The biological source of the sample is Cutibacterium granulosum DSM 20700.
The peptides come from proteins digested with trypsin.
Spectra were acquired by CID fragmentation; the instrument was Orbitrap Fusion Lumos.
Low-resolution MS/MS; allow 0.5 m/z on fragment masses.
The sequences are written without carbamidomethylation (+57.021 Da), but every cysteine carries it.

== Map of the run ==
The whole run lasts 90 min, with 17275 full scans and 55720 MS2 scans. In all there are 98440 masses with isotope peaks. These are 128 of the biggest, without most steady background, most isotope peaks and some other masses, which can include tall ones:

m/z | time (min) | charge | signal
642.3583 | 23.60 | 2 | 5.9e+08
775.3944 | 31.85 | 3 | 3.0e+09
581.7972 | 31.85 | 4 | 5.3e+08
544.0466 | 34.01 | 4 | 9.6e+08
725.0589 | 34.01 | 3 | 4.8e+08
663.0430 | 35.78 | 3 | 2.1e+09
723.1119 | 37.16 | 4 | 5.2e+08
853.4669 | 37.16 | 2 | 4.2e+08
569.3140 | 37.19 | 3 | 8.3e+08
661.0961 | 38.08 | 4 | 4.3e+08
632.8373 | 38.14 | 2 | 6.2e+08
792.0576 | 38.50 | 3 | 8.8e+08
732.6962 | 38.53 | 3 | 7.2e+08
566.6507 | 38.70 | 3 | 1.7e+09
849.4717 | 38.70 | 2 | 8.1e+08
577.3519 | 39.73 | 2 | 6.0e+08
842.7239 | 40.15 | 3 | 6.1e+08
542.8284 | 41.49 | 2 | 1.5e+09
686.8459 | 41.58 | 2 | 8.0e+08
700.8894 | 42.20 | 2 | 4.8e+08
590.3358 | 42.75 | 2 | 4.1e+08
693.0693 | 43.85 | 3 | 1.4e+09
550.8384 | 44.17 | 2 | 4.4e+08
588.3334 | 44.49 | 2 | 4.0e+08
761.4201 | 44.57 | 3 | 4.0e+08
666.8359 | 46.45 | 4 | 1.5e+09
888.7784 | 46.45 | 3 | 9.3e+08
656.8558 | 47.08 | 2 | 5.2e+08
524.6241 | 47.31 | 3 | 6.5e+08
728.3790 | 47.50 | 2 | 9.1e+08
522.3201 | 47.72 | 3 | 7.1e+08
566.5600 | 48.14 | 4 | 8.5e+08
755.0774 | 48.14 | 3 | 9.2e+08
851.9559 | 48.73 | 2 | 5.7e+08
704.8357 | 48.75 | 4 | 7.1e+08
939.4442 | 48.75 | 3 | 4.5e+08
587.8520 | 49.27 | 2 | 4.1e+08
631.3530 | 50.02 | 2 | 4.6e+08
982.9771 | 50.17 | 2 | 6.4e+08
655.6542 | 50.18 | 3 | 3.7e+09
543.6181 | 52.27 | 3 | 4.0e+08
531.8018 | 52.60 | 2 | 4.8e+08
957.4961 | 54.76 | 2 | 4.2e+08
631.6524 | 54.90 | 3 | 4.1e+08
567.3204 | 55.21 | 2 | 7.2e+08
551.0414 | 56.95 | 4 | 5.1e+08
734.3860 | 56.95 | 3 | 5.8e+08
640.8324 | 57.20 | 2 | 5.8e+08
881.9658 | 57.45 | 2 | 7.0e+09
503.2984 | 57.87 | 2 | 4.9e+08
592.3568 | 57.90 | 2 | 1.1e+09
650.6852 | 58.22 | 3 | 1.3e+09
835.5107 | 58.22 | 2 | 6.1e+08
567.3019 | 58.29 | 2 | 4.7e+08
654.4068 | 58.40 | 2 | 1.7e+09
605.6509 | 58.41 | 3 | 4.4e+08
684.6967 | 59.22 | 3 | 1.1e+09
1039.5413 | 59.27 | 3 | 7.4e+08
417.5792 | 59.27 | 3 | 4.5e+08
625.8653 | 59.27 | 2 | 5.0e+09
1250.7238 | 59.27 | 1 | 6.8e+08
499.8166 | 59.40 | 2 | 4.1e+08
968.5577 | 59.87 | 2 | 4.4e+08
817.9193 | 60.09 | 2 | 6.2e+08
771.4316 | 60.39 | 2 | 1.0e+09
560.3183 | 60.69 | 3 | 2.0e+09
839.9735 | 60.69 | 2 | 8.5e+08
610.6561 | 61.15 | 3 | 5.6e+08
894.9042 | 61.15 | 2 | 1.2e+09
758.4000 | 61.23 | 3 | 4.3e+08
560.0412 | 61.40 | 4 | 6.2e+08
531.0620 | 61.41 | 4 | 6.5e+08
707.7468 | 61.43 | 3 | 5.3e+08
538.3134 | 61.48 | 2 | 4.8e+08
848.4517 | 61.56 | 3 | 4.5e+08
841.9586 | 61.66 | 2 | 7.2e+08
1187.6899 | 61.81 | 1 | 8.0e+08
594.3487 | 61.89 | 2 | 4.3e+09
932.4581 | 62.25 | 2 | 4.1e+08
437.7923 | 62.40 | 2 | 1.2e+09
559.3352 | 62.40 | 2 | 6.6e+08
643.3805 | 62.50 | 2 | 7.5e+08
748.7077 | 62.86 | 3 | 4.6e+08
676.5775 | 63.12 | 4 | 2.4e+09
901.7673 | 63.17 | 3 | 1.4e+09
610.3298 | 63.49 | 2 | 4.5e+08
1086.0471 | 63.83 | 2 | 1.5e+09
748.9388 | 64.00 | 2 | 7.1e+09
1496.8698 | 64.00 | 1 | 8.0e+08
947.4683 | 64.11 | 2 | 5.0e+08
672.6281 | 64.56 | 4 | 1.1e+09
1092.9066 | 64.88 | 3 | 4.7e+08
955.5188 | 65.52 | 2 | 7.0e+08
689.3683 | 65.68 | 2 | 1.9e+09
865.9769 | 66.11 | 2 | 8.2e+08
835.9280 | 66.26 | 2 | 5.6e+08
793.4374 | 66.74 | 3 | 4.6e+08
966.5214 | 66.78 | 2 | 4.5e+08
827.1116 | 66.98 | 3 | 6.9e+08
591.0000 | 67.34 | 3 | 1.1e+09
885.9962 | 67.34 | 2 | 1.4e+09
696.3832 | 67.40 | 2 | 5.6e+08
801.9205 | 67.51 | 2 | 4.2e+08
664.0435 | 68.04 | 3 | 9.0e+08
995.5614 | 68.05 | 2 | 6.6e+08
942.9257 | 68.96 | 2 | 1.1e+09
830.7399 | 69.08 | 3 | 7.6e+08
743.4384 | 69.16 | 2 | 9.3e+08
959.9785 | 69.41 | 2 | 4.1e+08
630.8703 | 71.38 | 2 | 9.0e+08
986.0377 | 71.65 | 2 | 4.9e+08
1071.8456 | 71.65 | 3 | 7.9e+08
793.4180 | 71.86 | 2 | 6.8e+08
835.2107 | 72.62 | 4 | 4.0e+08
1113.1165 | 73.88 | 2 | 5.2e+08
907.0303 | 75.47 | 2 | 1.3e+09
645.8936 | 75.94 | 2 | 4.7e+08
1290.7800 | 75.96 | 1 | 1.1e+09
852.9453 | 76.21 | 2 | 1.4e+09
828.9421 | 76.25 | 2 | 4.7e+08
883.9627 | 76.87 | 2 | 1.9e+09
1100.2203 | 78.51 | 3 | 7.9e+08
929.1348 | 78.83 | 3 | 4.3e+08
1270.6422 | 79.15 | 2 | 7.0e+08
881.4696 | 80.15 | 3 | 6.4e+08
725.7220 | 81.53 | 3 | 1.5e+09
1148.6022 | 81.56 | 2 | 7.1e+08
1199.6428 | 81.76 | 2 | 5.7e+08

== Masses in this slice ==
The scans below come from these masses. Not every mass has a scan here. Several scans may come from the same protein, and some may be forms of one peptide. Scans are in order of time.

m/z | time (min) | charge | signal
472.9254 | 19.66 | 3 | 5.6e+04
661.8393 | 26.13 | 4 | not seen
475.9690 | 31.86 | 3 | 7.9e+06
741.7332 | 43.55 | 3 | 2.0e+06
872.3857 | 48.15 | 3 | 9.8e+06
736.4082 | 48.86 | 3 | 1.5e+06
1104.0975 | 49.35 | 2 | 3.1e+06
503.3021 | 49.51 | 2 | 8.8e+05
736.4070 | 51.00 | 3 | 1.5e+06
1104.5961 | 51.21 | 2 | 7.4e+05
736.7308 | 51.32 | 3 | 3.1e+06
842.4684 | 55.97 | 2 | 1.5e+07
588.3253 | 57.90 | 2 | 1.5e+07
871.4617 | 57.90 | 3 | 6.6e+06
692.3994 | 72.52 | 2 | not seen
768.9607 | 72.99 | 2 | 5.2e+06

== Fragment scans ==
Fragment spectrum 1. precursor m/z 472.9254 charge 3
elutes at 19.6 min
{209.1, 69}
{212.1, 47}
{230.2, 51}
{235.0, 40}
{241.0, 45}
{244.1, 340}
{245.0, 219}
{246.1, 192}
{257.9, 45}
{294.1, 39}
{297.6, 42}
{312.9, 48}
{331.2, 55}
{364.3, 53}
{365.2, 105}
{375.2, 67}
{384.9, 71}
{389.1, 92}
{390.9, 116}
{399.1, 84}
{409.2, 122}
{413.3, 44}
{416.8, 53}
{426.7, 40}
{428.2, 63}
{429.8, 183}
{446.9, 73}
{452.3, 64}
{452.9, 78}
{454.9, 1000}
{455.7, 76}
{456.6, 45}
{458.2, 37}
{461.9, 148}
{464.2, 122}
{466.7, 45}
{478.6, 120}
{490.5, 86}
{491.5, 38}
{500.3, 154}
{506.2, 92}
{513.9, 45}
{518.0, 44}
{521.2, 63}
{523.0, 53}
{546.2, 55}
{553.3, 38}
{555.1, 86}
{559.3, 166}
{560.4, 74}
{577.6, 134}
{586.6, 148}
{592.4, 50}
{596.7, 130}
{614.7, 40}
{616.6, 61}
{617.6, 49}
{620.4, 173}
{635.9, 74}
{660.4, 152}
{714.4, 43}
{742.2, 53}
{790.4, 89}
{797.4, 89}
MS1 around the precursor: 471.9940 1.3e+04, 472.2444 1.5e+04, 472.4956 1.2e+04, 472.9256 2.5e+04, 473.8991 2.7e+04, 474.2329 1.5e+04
Fragment assignments: 375.2 y3 +EVK; 559.3 y5 +PS; 660.4 y6 +T; 797.4 y7 +H; 399.1 y7²⁺; 294.1 b3 +HGV; 365.2 b4 +A; 464.2 b5 +V; 620.4 b7 +GV; 429.8 b9²⁺ +HT; 478.6 b10²⁺ +P; 586.6 b12²⁺ +SE; 635.9 b13²⁺ +V; 560.4 y5 13C
Top hit: HGVAVGVHTPSEVK, probability 0.99

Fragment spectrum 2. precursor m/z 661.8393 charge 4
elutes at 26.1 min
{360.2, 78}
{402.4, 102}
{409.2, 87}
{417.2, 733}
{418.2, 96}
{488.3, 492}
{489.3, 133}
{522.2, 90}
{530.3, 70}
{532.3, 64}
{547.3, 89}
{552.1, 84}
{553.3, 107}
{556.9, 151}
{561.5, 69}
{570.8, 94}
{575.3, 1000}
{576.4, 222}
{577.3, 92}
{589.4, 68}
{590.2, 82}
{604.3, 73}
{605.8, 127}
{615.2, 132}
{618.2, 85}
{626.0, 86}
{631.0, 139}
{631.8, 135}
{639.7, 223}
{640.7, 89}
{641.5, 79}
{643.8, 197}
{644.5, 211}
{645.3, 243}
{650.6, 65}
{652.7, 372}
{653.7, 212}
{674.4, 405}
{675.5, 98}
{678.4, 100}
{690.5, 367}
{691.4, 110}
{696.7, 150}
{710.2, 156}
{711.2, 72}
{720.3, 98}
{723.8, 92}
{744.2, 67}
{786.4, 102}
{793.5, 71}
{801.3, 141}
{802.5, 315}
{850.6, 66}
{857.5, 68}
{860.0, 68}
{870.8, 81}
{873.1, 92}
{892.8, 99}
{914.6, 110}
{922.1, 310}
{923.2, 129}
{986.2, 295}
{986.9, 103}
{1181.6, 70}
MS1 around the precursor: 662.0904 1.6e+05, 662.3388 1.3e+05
Fragment assignments: none
Top hit: unassigned

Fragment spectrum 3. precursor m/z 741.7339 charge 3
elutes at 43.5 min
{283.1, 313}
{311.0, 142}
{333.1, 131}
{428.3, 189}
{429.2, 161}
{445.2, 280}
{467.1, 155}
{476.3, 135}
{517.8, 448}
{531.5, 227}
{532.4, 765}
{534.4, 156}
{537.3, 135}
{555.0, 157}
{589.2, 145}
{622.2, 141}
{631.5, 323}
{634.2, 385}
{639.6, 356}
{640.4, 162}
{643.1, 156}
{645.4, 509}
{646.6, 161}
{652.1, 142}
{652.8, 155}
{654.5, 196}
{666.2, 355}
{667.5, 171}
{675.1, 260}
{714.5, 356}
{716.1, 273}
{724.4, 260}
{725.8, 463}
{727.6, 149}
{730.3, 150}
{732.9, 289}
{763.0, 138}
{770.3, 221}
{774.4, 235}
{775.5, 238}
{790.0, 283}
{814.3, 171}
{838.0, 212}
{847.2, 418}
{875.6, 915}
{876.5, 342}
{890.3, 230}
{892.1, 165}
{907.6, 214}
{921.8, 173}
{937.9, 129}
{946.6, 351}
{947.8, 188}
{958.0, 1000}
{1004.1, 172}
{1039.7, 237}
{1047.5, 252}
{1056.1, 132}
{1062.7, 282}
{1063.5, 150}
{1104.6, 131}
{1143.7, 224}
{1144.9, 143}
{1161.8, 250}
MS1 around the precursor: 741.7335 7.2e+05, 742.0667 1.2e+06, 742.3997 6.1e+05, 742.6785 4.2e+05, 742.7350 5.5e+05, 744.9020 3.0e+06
Fragment assignments: 445.2 y4; 532.4 y5 +S; 645.4 y6 +I; 774.4 y7 +E; 875.6 y8 +T; 946.6 y9 +A; 1047.5 y10 +T; 1104.6 y11 +G; 1161.8 y12 +G; 1062.7 b10; 589.2 b12²⁺ +GG; 675.1 b14²⁺ +TA; 725.8 b15²⁺ +T; 790.0 b16²⁺ +E; 890.3 b18²⁺ +IS; 639.6 b13²⁺ or b5; 646.6 y6 13C; 876.5 y8 13C; 947.8 y9 13C; 1063.5 b10 13C
Top hit: ILM(ox)HQPLGGVGGTATEISINAK, probability 0.90

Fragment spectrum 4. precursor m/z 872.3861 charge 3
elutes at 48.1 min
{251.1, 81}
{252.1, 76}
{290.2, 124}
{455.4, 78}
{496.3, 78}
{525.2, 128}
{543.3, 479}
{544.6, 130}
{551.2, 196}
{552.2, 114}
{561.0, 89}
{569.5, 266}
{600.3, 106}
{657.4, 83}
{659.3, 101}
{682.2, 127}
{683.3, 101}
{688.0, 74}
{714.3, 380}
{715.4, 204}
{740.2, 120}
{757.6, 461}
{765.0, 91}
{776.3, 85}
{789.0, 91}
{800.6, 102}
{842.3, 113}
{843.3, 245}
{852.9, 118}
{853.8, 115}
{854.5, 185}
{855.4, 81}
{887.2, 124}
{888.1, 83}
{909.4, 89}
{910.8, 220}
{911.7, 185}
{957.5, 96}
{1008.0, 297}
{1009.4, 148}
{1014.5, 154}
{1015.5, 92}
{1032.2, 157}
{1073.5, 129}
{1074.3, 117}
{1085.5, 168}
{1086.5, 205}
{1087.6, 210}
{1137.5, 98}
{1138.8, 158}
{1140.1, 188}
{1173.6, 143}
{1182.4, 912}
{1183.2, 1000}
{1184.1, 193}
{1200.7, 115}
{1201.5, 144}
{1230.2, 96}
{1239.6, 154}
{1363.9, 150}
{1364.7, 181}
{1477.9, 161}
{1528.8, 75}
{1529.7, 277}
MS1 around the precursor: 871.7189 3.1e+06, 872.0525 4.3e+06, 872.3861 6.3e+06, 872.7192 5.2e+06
Fragment assignments: none
Top hit: unknown

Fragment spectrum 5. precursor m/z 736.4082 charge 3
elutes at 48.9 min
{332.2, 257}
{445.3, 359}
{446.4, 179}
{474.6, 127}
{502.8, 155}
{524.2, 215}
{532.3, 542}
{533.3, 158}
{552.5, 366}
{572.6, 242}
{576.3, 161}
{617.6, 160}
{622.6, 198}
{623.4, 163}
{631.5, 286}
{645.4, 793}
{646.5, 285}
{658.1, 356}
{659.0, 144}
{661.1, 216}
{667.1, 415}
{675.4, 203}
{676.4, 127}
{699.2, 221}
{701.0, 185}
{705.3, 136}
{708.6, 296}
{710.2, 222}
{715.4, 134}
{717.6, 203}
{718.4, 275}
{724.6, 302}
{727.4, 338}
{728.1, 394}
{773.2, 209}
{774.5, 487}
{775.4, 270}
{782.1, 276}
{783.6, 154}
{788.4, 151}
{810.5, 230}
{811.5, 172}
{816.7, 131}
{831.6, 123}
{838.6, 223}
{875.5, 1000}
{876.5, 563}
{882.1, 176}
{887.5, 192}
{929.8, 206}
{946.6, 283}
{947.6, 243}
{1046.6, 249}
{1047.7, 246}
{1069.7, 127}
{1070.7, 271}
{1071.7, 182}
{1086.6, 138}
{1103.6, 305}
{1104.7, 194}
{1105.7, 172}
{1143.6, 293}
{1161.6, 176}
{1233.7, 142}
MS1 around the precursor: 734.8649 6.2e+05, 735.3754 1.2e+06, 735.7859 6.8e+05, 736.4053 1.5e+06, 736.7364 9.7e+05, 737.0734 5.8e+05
Relative to scan 3, the neutral mass is about 15.98 Da lighter. Shared peaks include that scan's y4, y5, y6, y7, y8, y9 and y12. Moved by the same mass, divided by the ion's charge: scan 3's b10 to 1046.6, b14²⁺ to 667.1, b15²⁺ to 717.6, b16²⁺ to 782.1, b18²⁺ to 882.1.
Fragment assignments: 332.2 y3 +NAK; 445.3 y4 +I; 532.3 y5 +S; 645.4 y6 +I; 774.5 y7 +E; 875.5 y8 +T; 946.6 y9 +A; 1161.6 y12 +GGT; 474.6 b9²⁺; 1046.6 b10 +V; 1103.6 b11 +G; 552.5 b11²⁺; 631.5 b13²⁺ +GT; 667.1 b14²⁺ +A; 717.6 b15²⁺ +T; 782.1 b16²⁺ +E; 838.6 b17²⁺ +I; 882.1 b18²⁺ +S; 658.1 b14-H2O²⁺; 1086.6 y11-H2O or b11-NH3; 1143.6 y12-H2O or b12-NH3; 533.3 y5 13C; 646.5 y6 13C; 775.4 y7 13C; 876.5 y8 13C; 1104.7 b11 13C
Top hit: ILMHQPLGGVGGTATEISINAK, probability 0.90

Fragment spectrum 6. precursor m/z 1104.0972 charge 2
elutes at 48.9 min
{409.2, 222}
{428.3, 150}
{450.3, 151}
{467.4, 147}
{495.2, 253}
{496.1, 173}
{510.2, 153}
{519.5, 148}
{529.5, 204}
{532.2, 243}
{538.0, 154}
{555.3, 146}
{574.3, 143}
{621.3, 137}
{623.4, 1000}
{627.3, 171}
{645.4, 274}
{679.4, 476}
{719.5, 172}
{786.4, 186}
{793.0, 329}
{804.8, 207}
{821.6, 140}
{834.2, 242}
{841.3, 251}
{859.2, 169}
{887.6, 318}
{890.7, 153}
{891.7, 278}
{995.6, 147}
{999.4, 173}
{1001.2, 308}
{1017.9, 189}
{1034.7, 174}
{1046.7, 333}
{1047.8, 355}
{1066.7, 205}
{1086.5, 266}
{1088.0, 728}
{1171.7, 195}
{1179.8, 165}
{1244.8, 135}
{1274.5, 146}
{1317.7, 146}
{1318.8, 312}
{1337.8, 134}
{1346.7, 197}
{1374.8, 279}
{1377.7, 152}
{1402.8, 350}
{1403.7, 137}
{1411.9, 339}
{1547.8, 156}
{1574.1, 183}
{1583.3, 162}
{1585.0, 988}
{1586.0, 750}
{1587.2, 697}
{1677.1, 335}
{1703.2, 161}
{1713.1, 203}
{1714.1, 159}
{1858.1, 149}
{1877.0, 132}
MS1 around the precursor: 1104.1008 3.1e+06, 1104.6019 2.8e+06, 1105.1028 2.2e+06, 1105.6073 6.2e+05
The same neutral mass as scan 5, in a different charge state and at about the same time. The peaks in common include that scan's b10, y5 and y6.
Fragment assignments: 532.2 y5; 645.4 y6 +I; 1317.7 y14; 1374.8 y15 +G; 1585.0 y17 +PL; 793.0 y17²⁺; 1713.1 y18 +Q; 495.2 b4; 623.4 b5 +Q; 890.7 b8 +PLG; 1046.7 b10 +GV; 995.6 b20²⁺; 428.3 y4-NH3; 1244.8 b13-NH3; 1858.1 b19-H2O; 467.4 a4; 1047.8 y10 or y21²⁺; 1586.0 y17 13C; 1714.1 y18 13C
Top hit: ILMHQPLGGVGGTATEISINAK, probability 0.90

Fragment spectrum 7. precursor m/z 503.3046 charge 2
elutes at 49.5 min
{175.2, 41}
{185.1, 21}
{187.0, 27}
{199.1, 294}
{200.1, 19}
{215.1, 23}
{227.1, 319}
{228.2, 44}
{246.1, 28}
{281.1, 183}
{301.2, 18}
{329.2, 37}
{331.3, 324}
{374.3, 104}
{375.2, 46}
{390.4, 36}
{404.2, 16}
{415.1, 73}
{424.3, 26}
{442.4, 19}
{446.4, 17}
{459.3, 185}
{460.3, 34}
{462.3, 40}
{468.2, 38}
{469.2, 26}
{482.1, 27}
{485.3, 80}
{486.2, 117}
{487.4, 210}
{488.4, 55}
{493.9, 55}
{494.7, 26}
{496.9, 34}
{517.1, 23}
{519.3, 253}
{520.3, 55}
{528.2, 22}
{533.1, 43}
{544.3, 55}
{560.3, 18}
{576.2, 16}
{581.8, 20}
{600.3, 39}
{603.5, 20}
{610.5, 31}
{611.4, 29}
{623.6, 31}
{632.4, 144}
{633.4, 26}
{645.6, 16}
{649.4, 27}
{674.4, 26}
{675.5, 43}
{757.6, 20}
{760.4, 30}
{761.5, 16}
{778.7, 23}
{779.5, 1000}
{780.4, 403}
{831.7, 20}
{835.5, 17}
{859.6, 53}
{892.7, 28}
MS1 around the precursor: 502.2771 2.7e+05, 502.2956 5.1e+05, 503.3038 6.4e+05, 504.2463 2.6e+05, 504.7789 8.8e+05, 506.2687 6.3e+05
Fragment assignments: 375.2 y3 +EVK; 462.3 y4 +S; 519.3 y5 +G; 632.4 y6 +L; 779.5 y7 +F; 227.1 b2 +II; 374.3 b3 +F; 487.4 b4 +L; 859.6 b8; 199.1 a2; 459.3 a4; 603.5 a6; 488.4 b4 13C; 520.3 y5 13C; 633.4 y6 13C; 780.4 y7 13C
Top hit: IIFLGSEVK, probability 0.99

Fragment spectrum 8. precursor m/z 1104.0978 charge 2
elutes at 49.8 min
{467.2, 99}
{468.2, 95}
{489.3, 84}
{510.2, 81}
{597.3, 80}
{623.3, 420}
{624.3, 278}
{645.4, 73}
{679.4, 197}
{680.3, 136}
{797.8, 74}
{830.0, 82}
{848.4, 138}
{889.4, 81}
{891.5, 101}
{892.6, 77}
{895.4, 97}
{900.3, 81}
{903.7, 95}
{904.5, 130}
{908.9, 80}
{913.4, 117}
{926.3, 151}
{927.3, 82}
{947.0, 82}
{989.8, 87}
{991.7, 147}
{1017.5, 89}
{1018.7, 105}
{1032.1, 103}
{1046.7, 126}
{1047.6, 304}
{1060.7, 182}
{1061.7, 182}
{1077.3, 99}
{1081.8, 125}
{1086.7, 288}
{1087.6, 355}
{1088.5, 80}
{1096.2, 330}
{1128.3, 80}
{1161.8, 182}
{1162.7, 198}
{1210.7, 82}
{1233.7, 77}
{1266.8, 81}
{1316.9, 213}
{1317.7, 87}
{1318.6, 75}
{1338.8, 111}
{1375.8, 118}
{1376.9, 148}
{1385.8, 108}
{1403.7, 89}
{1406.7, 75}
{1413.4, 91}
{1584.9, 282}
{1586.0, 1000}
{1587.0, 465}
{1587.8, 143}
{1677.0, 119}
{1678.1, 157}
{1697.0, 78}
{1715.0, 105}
The same precursor as scan 6. Shared peaks include scan 6's b5, b10, y6 and y17.
Fragment assignments: 645.4 y6; 1047.6 y10; 1161.8 y12 +GG; 1584.9 y17; 623.3 b5; 1046.7 b10; 1087.6 y11-NH3; 1018.7 a10; 1233.7 a13; 1086.7 b11-NH3 or y11-H2O; 1088.5 y11-NH3 13C
Top hit: ILMHQPLGGVGGTATEISINAK, probability 0.90

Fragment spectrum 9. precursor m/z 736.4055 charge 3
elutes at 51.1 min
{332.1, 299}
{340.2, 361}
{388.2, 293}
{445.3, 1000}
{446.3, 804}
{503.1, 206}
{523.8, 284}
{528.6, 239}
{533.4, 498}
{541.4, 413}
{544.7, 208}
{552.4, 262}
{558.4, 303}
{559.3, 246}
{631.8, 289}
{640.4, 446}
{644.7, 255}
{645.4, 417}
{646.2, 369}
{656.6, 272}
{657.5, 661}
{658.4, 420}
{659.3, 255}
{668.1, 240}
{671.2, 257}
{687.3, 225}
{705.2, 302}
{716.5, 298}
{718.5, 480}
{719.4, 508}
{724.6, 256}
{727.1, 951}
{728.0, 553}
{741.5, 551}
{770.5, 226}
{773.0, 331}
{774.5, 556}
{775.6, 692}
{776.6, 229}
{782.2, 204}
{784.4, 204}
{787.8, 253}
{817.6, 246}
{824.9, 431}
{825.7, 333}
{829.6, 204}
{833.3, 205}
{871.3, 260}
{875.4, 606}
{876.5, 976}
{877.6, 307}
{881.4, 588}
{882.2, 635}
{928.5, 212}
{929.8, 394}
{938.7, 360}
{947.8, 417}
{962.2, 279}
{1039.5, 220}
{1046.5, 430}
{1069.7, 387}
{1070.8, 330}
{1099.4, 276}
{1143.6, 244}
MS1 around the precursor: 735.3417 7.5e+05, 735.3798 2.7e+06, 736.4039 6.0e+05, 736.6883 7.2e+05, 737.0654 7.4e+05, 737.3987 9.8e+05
The same precursor as scan 5, but 2 min later. The peaks in common include that scan's b13²⁺, b16²⁺, b18²⁺, y3, y4, y6, y7 and y8.
Fragment assignments: 332.1 y3 +NAK; 445.3 y4 +I; 645.4 y6 +IS; 774.5 y7 +E; 875.4 y8 +T; 833.3 b7; 1046.5 b10 +GGV; 523.8 b10²⁺; 552.4 b11²⁺ +G; 631.8 b13²⁺ +GT; 782.2 b16²⁺ +ATE; 882.2 b18²⁺ +IS; 938.7 b19²⁺ +I; 928.5 y9-H2O; 829.6 b17-H2O²⁺; 1143.6 y12-H2O or b12-NH3
Top hit: ILMHQPLGGVGGTATEISINAK, probability 0.90

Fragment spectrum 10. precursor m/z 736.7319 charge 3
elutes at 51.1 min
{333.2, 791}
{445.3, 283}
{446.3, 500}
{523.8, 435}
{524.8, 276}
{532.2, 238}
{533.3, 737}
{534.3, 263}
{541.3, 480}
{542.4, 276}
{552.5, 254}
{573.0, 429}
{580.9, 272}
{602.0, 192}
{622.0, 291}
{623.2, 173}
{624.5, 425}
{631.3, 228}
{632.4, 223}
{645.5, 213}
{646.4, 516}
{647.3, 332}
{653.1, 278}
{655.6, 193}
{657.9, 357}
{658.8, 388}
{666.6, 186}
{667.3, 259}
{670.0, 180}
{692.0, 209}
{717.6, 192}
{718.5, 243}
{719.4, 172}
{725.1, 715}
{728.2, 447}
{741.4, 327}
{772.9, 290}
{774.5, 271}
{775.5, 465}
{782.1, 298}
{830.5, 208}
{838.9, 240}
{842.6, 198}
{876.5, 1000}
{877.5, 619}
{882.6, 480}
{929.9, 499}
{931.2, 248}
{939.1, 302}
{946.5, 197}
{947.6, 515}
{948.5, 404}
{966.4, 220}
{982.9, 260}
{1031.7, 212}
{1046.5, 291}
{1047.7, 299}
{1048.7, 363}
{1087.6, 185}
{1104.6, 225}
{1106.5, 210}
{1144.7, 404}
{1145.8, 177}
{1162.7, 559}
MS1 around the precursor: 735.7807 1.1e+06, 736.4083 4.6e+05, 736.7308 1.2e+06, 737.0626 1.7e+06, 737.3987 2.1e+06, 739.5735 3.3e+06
Compared with scan 5, the neutral mass is about 0.97 Da heavier. Recurring here: that scan's b10, b11²⁺, b15²⁺ and b16²⁺.
Fragment assignments: 333.2 y3 +N(deam)AK; 446.3 y4 +I; 533.3 y5 +S; 646.4 y6 +I; 775.5 y7 +E; 876.5 y8 +T; 1048.7 y10 +TA; 1162.7 y12 +GG; 1046.5 b10; 523.8 b10²⁺; 552.5 b11²⁺ +G; 580.9 b12²⁺ +G; 717.6 b15²⁺ +TAT; 782.1 b16²⁺ +E; 1031.7 b21²⁺; 1087.6 y11-H2O; 631.3 y13²⁺ or b13²⁺; 947.6 y9 or b9; 534.3 y5 13C; 877.5 y8 13C
Top hit: ILMHQPLGGVGGTATEISIN(deam)AK, probability 0.55

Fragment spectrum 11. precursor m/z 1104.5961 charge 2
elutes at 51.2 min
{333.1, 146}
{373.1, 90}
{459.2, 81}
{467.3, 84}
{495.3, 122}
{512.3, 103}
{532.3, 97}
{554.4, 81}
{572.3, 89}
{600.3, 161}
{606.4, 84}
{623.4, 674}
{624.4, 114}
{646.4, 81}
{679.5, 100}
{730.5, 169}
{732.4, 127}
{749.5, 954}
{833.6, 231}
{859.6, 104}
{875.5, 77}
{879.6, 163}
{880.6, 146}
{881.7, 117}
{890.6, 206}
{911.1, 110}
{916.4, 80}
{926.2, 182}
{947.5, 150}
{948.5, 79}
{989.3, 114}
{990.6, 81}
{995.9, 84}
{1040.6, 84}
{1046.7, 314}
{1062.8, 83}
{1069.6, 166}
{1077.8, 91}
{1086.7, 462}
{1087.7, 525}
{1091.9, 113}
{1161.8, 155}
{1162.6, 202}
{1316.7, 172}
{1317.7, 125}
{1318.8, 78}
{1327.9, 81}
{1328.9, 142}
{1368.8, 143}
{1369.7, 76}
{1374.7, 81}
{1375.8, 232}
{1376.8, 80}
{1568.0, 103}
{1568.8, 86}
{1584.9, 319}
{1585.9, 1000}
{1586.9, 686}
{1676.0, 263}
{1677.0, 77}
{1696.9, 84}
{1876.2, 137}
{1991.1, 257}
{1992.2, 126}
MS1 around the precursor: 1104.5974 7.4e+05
Compared with scan 6, this peptide measures about 1.00 Da heavier. Recurring here: that scan's b4, b5, b8 and b10.
Fragment assignments: 333.1 y3 +N(deam)AK; 646.4 y6 +ISI; 1162.6 y12; 1375.8 y15 +GGV; 1585.9 y17 +PL; 926.2 y19²⁺ +HQ; 495.3 b4; 623.4 b5 +Q; 833.6 b7 +PL; 890.6 b8 +G; 1046.7 b10 +GV; 1676.0 b17; 1876.2 b19 +SI; 1991.1 b20 +N(deam); 1087.7 y11-H2O; 679.5 y15-H2O²⁺; 1568.0 y17-H2O; 1696.9 y18-NH3; 606.4 b5-NH3; 1086.7 b11-NH3; 467.3 a4; 947.5 y9 or b9; 624.4 b5 13C; 1376.8 y15 13C; 1586.9 y17 13C; 1677.0 b17 13C; 1992.2 b20 13C
Top hit: ILMHQPLGGVGGTATEISIN(deam)AK, probability 0.90

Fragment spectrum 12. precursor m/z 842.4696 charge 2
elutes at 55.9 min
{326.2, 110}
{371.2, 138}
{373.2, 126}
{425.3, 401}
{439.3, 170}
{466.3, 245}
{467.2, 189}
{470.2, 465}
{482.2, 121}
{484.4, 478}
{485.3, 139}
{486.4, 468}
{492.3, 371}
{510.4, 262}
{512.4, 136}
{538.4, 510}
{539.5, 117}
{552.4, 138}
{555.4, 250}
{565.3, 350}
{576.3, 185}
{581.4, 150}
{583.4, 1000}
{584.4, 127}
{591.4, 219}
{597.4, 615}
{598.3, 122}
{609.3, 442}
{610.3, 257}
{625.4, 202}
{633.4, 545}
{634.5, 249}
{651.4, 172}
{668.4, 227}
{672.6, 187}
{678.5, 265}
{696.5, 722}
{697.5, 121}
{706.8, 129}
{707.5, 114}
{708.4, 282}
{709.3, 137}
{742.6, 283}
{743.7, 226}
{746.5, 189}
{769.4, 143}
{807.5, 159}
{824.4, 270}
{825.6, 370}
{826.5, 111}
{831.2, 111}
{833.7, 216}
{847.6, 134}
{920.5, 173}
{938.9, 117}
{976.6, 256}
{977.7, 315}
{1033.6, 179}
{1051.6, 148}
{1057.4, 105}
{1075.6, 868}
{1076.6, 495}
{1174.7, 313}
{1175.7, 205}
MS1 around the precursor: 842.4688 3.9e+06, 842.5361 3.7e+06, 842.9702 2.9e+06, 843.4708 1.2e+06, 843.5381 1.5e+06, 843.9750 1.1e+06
Fragment assignments: 576.3 y6; 633.4 y7 +G; 746.5 y8 +L; 847.6 y9 +T; 976.6 y10 +E; 1075.6 y11 +V; 538.4 y11²⁺; 1174.7 y12 +V; 742.6 y15²⁺ +ATH; 373.2 b4; 510.4 b5 +H; 609.3 b6 +V; 708.4 b7 +V; 1051.6 b10 +ETL; 492.3 b5-H2O; 591.4 b6-H2O; 920.5 b9-H2O; 1033.6 b10-H2O; 482.2 a5; 581.4 a6; 833.7 prec-H2O²⁺; 634.5 y7 13C; 709.3 b7 13C; 1076.6 y11 13C; 1175.7 y12 13C
Top hit: TVATHVVETLGSLATGK, probability 0.99

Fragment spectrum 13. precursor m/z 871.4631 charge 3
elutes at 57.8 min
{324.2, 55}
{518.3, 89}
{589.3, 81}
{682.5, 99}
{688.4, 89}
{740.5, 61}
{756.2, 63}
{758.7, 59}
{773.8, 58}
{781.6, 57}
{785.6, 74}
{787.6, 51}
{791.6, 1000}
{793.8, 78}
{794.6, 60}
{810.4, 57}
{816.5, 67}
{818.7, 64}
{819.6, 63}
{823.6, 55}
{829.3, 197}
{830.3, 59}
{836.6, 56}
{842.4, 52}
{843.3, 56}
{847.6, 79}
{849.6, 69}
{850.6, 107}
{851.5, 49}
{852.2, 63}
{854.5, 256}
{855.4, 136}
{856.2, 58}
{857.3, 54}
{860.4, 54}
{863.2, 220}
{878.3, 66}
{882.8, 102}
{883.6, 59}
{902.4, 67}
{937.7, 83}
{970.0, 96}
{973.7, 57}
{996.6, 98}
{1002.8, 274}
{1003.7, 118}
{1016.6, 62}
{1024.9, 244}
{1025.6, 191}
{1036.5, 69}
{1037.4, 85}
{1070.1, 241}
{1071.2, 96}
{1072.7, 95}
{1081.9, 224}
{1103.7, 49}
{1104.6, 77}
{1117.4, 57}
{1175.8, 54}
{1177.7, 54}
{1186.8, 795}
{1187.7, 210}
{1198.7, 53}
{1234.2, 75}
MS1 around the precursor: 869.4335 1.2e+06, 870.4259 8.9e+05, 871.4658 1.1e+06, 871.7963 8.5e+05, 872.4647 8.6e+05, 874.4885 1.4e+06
Fragment assignments: 518.3 y4; 589.3 y5 +A; 688.4 y6 +V; 816.5 y7 +Q; 1002.8 y8 +W; 1103.7 y9 +T; 882.8 y17²⁺; 1024.9 y21²⁺; 849.6 b9; 1003.7 y8 13C
Top hit: KIPLLGGGIGAGTDGMATWQVAHYAK, probability 0.90

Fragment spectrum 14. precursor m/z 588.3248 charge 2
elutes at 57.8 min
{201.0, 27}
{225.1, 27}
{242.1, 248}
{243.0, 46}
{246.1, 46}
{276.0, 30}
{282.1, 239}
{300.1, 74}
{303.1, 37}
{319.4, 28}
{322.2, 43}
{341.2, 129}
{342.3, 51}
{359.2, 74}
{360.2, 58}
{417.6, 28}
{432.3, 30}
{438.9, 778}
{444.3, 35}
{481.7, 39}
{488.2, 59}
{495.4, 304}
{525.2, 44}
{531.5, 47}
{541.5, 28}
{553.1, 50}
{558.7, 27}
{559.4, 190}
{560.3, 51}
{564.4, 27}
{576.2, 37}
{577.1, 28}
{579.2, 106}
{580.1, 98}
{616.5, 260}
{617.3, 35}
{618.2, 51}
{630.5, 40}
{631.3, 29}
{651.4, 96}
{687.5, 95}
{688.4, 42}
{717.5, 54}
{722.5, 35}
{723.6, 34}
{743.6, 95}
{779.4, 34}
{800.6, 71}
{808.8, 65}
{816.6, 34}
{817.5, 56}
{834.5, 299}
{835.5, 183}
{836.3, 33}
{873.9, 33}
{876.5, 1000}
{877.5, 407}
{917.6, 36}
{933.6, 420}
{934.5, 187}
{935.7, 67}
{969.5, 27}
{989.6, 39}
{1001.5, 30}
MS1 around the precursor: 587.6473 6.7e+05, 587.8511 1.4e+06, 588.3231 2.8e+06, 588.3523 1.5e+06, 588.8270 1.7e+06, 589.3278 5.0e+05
Fragment assignments: 322.2 y2 +FR; 564.4 y4 +EL; 651.4 y5 +S; 722.5 y6 +A; 779.4 y7 +G; 876.5 y8 +P; 438.9 y8²⁺; 989.6 y9 +L; 495.4 y9²⁺; 300.1 b3 +VSL; 525.2 b6 +PGA; 1001.5 b10; 282.1 b3-H2O; 579.2 prec-H2O²⁺; 877.5 y8 13C
Top hit: VSLPGASELFR, probability 0.99

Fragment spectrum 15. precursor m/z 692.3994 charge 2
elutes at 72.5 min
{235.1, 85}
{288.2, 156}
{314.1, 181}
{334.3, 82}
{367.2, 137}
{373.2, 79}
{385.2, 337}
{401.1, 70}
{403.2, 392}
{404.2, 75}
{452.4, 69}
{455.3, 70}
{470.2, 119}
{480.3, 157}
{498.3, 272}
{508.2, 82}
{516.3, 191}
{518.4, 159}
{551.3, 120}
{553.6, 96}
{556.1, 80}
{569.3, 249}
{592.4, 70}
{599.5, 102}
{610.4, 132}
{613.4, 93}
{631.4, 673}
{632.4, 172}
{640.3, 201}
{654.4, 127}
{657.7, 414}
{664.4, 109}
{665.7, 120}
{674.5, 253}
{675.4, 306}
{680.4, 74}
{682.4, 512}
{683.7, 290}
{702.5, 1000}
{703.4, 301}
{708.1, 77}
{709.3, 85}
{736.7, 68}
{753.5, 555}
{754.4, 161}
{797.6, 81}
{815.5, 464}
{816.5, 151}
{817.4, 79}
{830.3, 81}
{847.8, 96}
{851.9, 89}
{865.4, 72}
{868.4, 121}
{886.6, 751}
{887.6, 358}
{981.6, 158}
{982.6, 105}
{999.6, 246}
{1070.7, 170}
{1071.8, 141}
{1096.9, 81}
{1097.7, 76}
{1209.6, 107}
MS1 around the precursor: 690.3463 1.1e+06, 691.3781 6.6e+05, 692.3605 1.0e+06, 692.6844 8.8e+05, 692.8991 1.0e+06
Fragment assignments: 288.2 y2 +LR; 403.2 y3 +D; 516.3 y4 +L; 631.4 y5 +D; 702.5 y6 +A; 815.5 y7 +L; 886.6 y8 +A; 999.6 y9 +I; 1070.7 y10 +A; 592.4 y11²⁺ +I; 314.1 b3 +EAI; 385.2 b4 +A; 498.3 b5 +I; 569.3 b6 +A; 682.4 b7 +L; 753.5 b8 +A; 981.6 b10 +DL; 1209.6 b12 +DL; 613.4 y5-H2O; 367.2 b4-H2O; 480.3 b5-H2O; 551.3 b6-H2O; 664.4 b7-H2O; 470.2 a5; 654.4 a7; 404.2 y3 13C; 632.4 y5 13C; 703.4 y6 13C; 754.4 b8 13C; 816.5 y7 13C; 887.6 y8 13C; 1071.8 y10 13C
Top hit: EAIAIALADLDLR, probability 0.99

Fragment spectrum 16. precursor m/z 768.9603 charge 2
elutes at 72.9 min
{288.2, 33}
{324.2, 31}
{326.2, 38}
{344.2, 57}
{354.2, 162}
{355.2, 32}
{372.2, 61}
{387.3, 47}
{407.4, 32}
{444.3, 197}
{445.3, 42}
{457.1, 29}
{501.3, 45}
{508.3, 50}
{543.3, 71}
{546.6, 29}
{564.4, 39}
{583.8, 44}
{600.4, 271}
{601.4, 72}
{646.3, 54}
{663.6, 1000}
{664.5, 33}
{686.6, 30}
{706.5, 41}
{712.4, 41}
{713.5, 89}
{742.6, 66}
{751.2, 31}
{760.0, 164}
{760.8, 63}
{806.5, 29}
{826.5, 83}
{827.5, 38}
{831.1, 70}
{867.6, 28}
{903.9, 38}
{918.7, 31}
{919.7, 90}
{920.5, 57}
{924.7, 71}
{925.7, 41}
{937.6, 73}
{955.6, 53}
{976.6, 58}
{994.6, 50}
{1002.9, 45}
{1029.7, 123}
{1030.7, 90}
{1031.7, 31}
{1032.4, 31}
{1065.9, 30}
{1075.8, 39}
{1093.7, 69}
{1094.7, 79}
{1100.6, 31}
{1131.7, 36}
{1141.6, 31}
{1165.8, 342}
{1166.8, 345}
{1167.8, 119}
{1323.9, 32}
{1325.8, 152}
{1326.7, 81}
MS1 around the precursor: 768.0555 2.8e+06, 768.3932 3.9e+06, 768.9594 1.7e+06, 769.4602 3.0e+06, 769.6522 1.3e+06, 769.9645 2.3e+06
Fragment assignments: 288.2 y2 +IR; 387.3 y3 +V; 444.3 y4 +G; 543.3 y5 +V; 600.4 y6 +G; 713.5 y7 +L; 826.5 y8 +L; 955.6 y9 +E; 1165.8 y11 +PL; 1323.9 y13 +GT; 372.2 b5; 994.6 b11; 1093.7 b12 +V; 354.2 b5-H2O; 564.4 b7-H2O; 806.5 b9-H2O; 919.7 b10-H2O; 976.6 b11-H2O; 344.2 a5; 760.0 prec-H2O²⁺; 445.3 y4 13C; 601.4 y6 13C; 827.5 y8 13C; 920.5 b10-H2O 13C
Top hit: GGVGTPLELLGVGVIR, probability 0.99

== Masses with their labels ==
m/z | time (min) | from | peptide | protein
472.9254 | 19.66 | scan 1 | HGVAVGVHTPSEVK | ruvC
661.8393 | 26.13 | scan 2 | unassigned | -
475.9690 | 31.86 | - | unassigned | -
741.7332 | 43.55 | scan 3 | ILM(ox)HQPLGGVGGTATEISINAK | clpP
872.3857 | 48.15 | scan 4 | unassigned | -
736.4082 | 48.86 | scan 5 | ILMHQPLGGVGGTATEISINAK | clpP
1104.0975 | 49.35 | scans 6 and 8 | ILMHQPLGGVGGTATEISINAK | clpP
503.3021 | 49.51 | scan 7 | IIFLGSEVK | clpP
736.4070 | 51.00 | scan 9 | ILMHQPLGGVGGTATEISINAK | clpP
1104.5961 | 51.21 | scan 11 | ILMHQPLGGVGGTATEISIN(deam)AK | clpP
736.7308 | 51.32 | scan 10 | ILMHQPLGGVGGTATEISIN(deam)AK (uncertain) | clpP, if the peptide is right
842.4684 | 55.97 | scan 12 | TVATHVVETLGSLATGK | EcsC family protein (A0A9X5R0P3)
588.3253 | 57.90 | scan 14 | VSLPGASELFR | Uncharacterized protein (U1GLR4)
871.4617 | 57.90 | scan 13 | KIPLLGGGIGAGTDGMATWQVAHYAK | EcsC family protein (A0A9X5R0P3)
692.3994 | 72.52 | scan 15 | EAIAIALADLDLR | Uncharacterized protein (U1GLR4)
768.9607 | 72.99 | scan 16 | GGVGTPLELLGVGVIR | ruvC

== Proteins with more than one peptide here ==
- Scans 1 and 16: 2 peptides of Crossover junction endodeoxyribonuclease RuvC (ruvC, U1FFP5). These scans cover residues 17-32 and 93-106 of its 189 residues.
- Scans 3, 5, 6, 7, 8, 9 and 11: 2 peptides of ATP-dependent Clp protease proteolytic subunit (clpP, U1FGU9). These scans cover residues 27-35 and 118-139 of its 201 residues. Scan 10 may belong here too.
- Scans 12 and 13: 2 peptides of EcsC family protein (L860_09055, A0A9X5R0P3). These scans cover residues 162-178 and 187-212 of its 221 residues.
- Scans 14 and 15: 2 peptides of Uncharacterized protein (H641_02508, U1GLR4). These scans cover residues 6-16 and 143-155 of its 167 residues.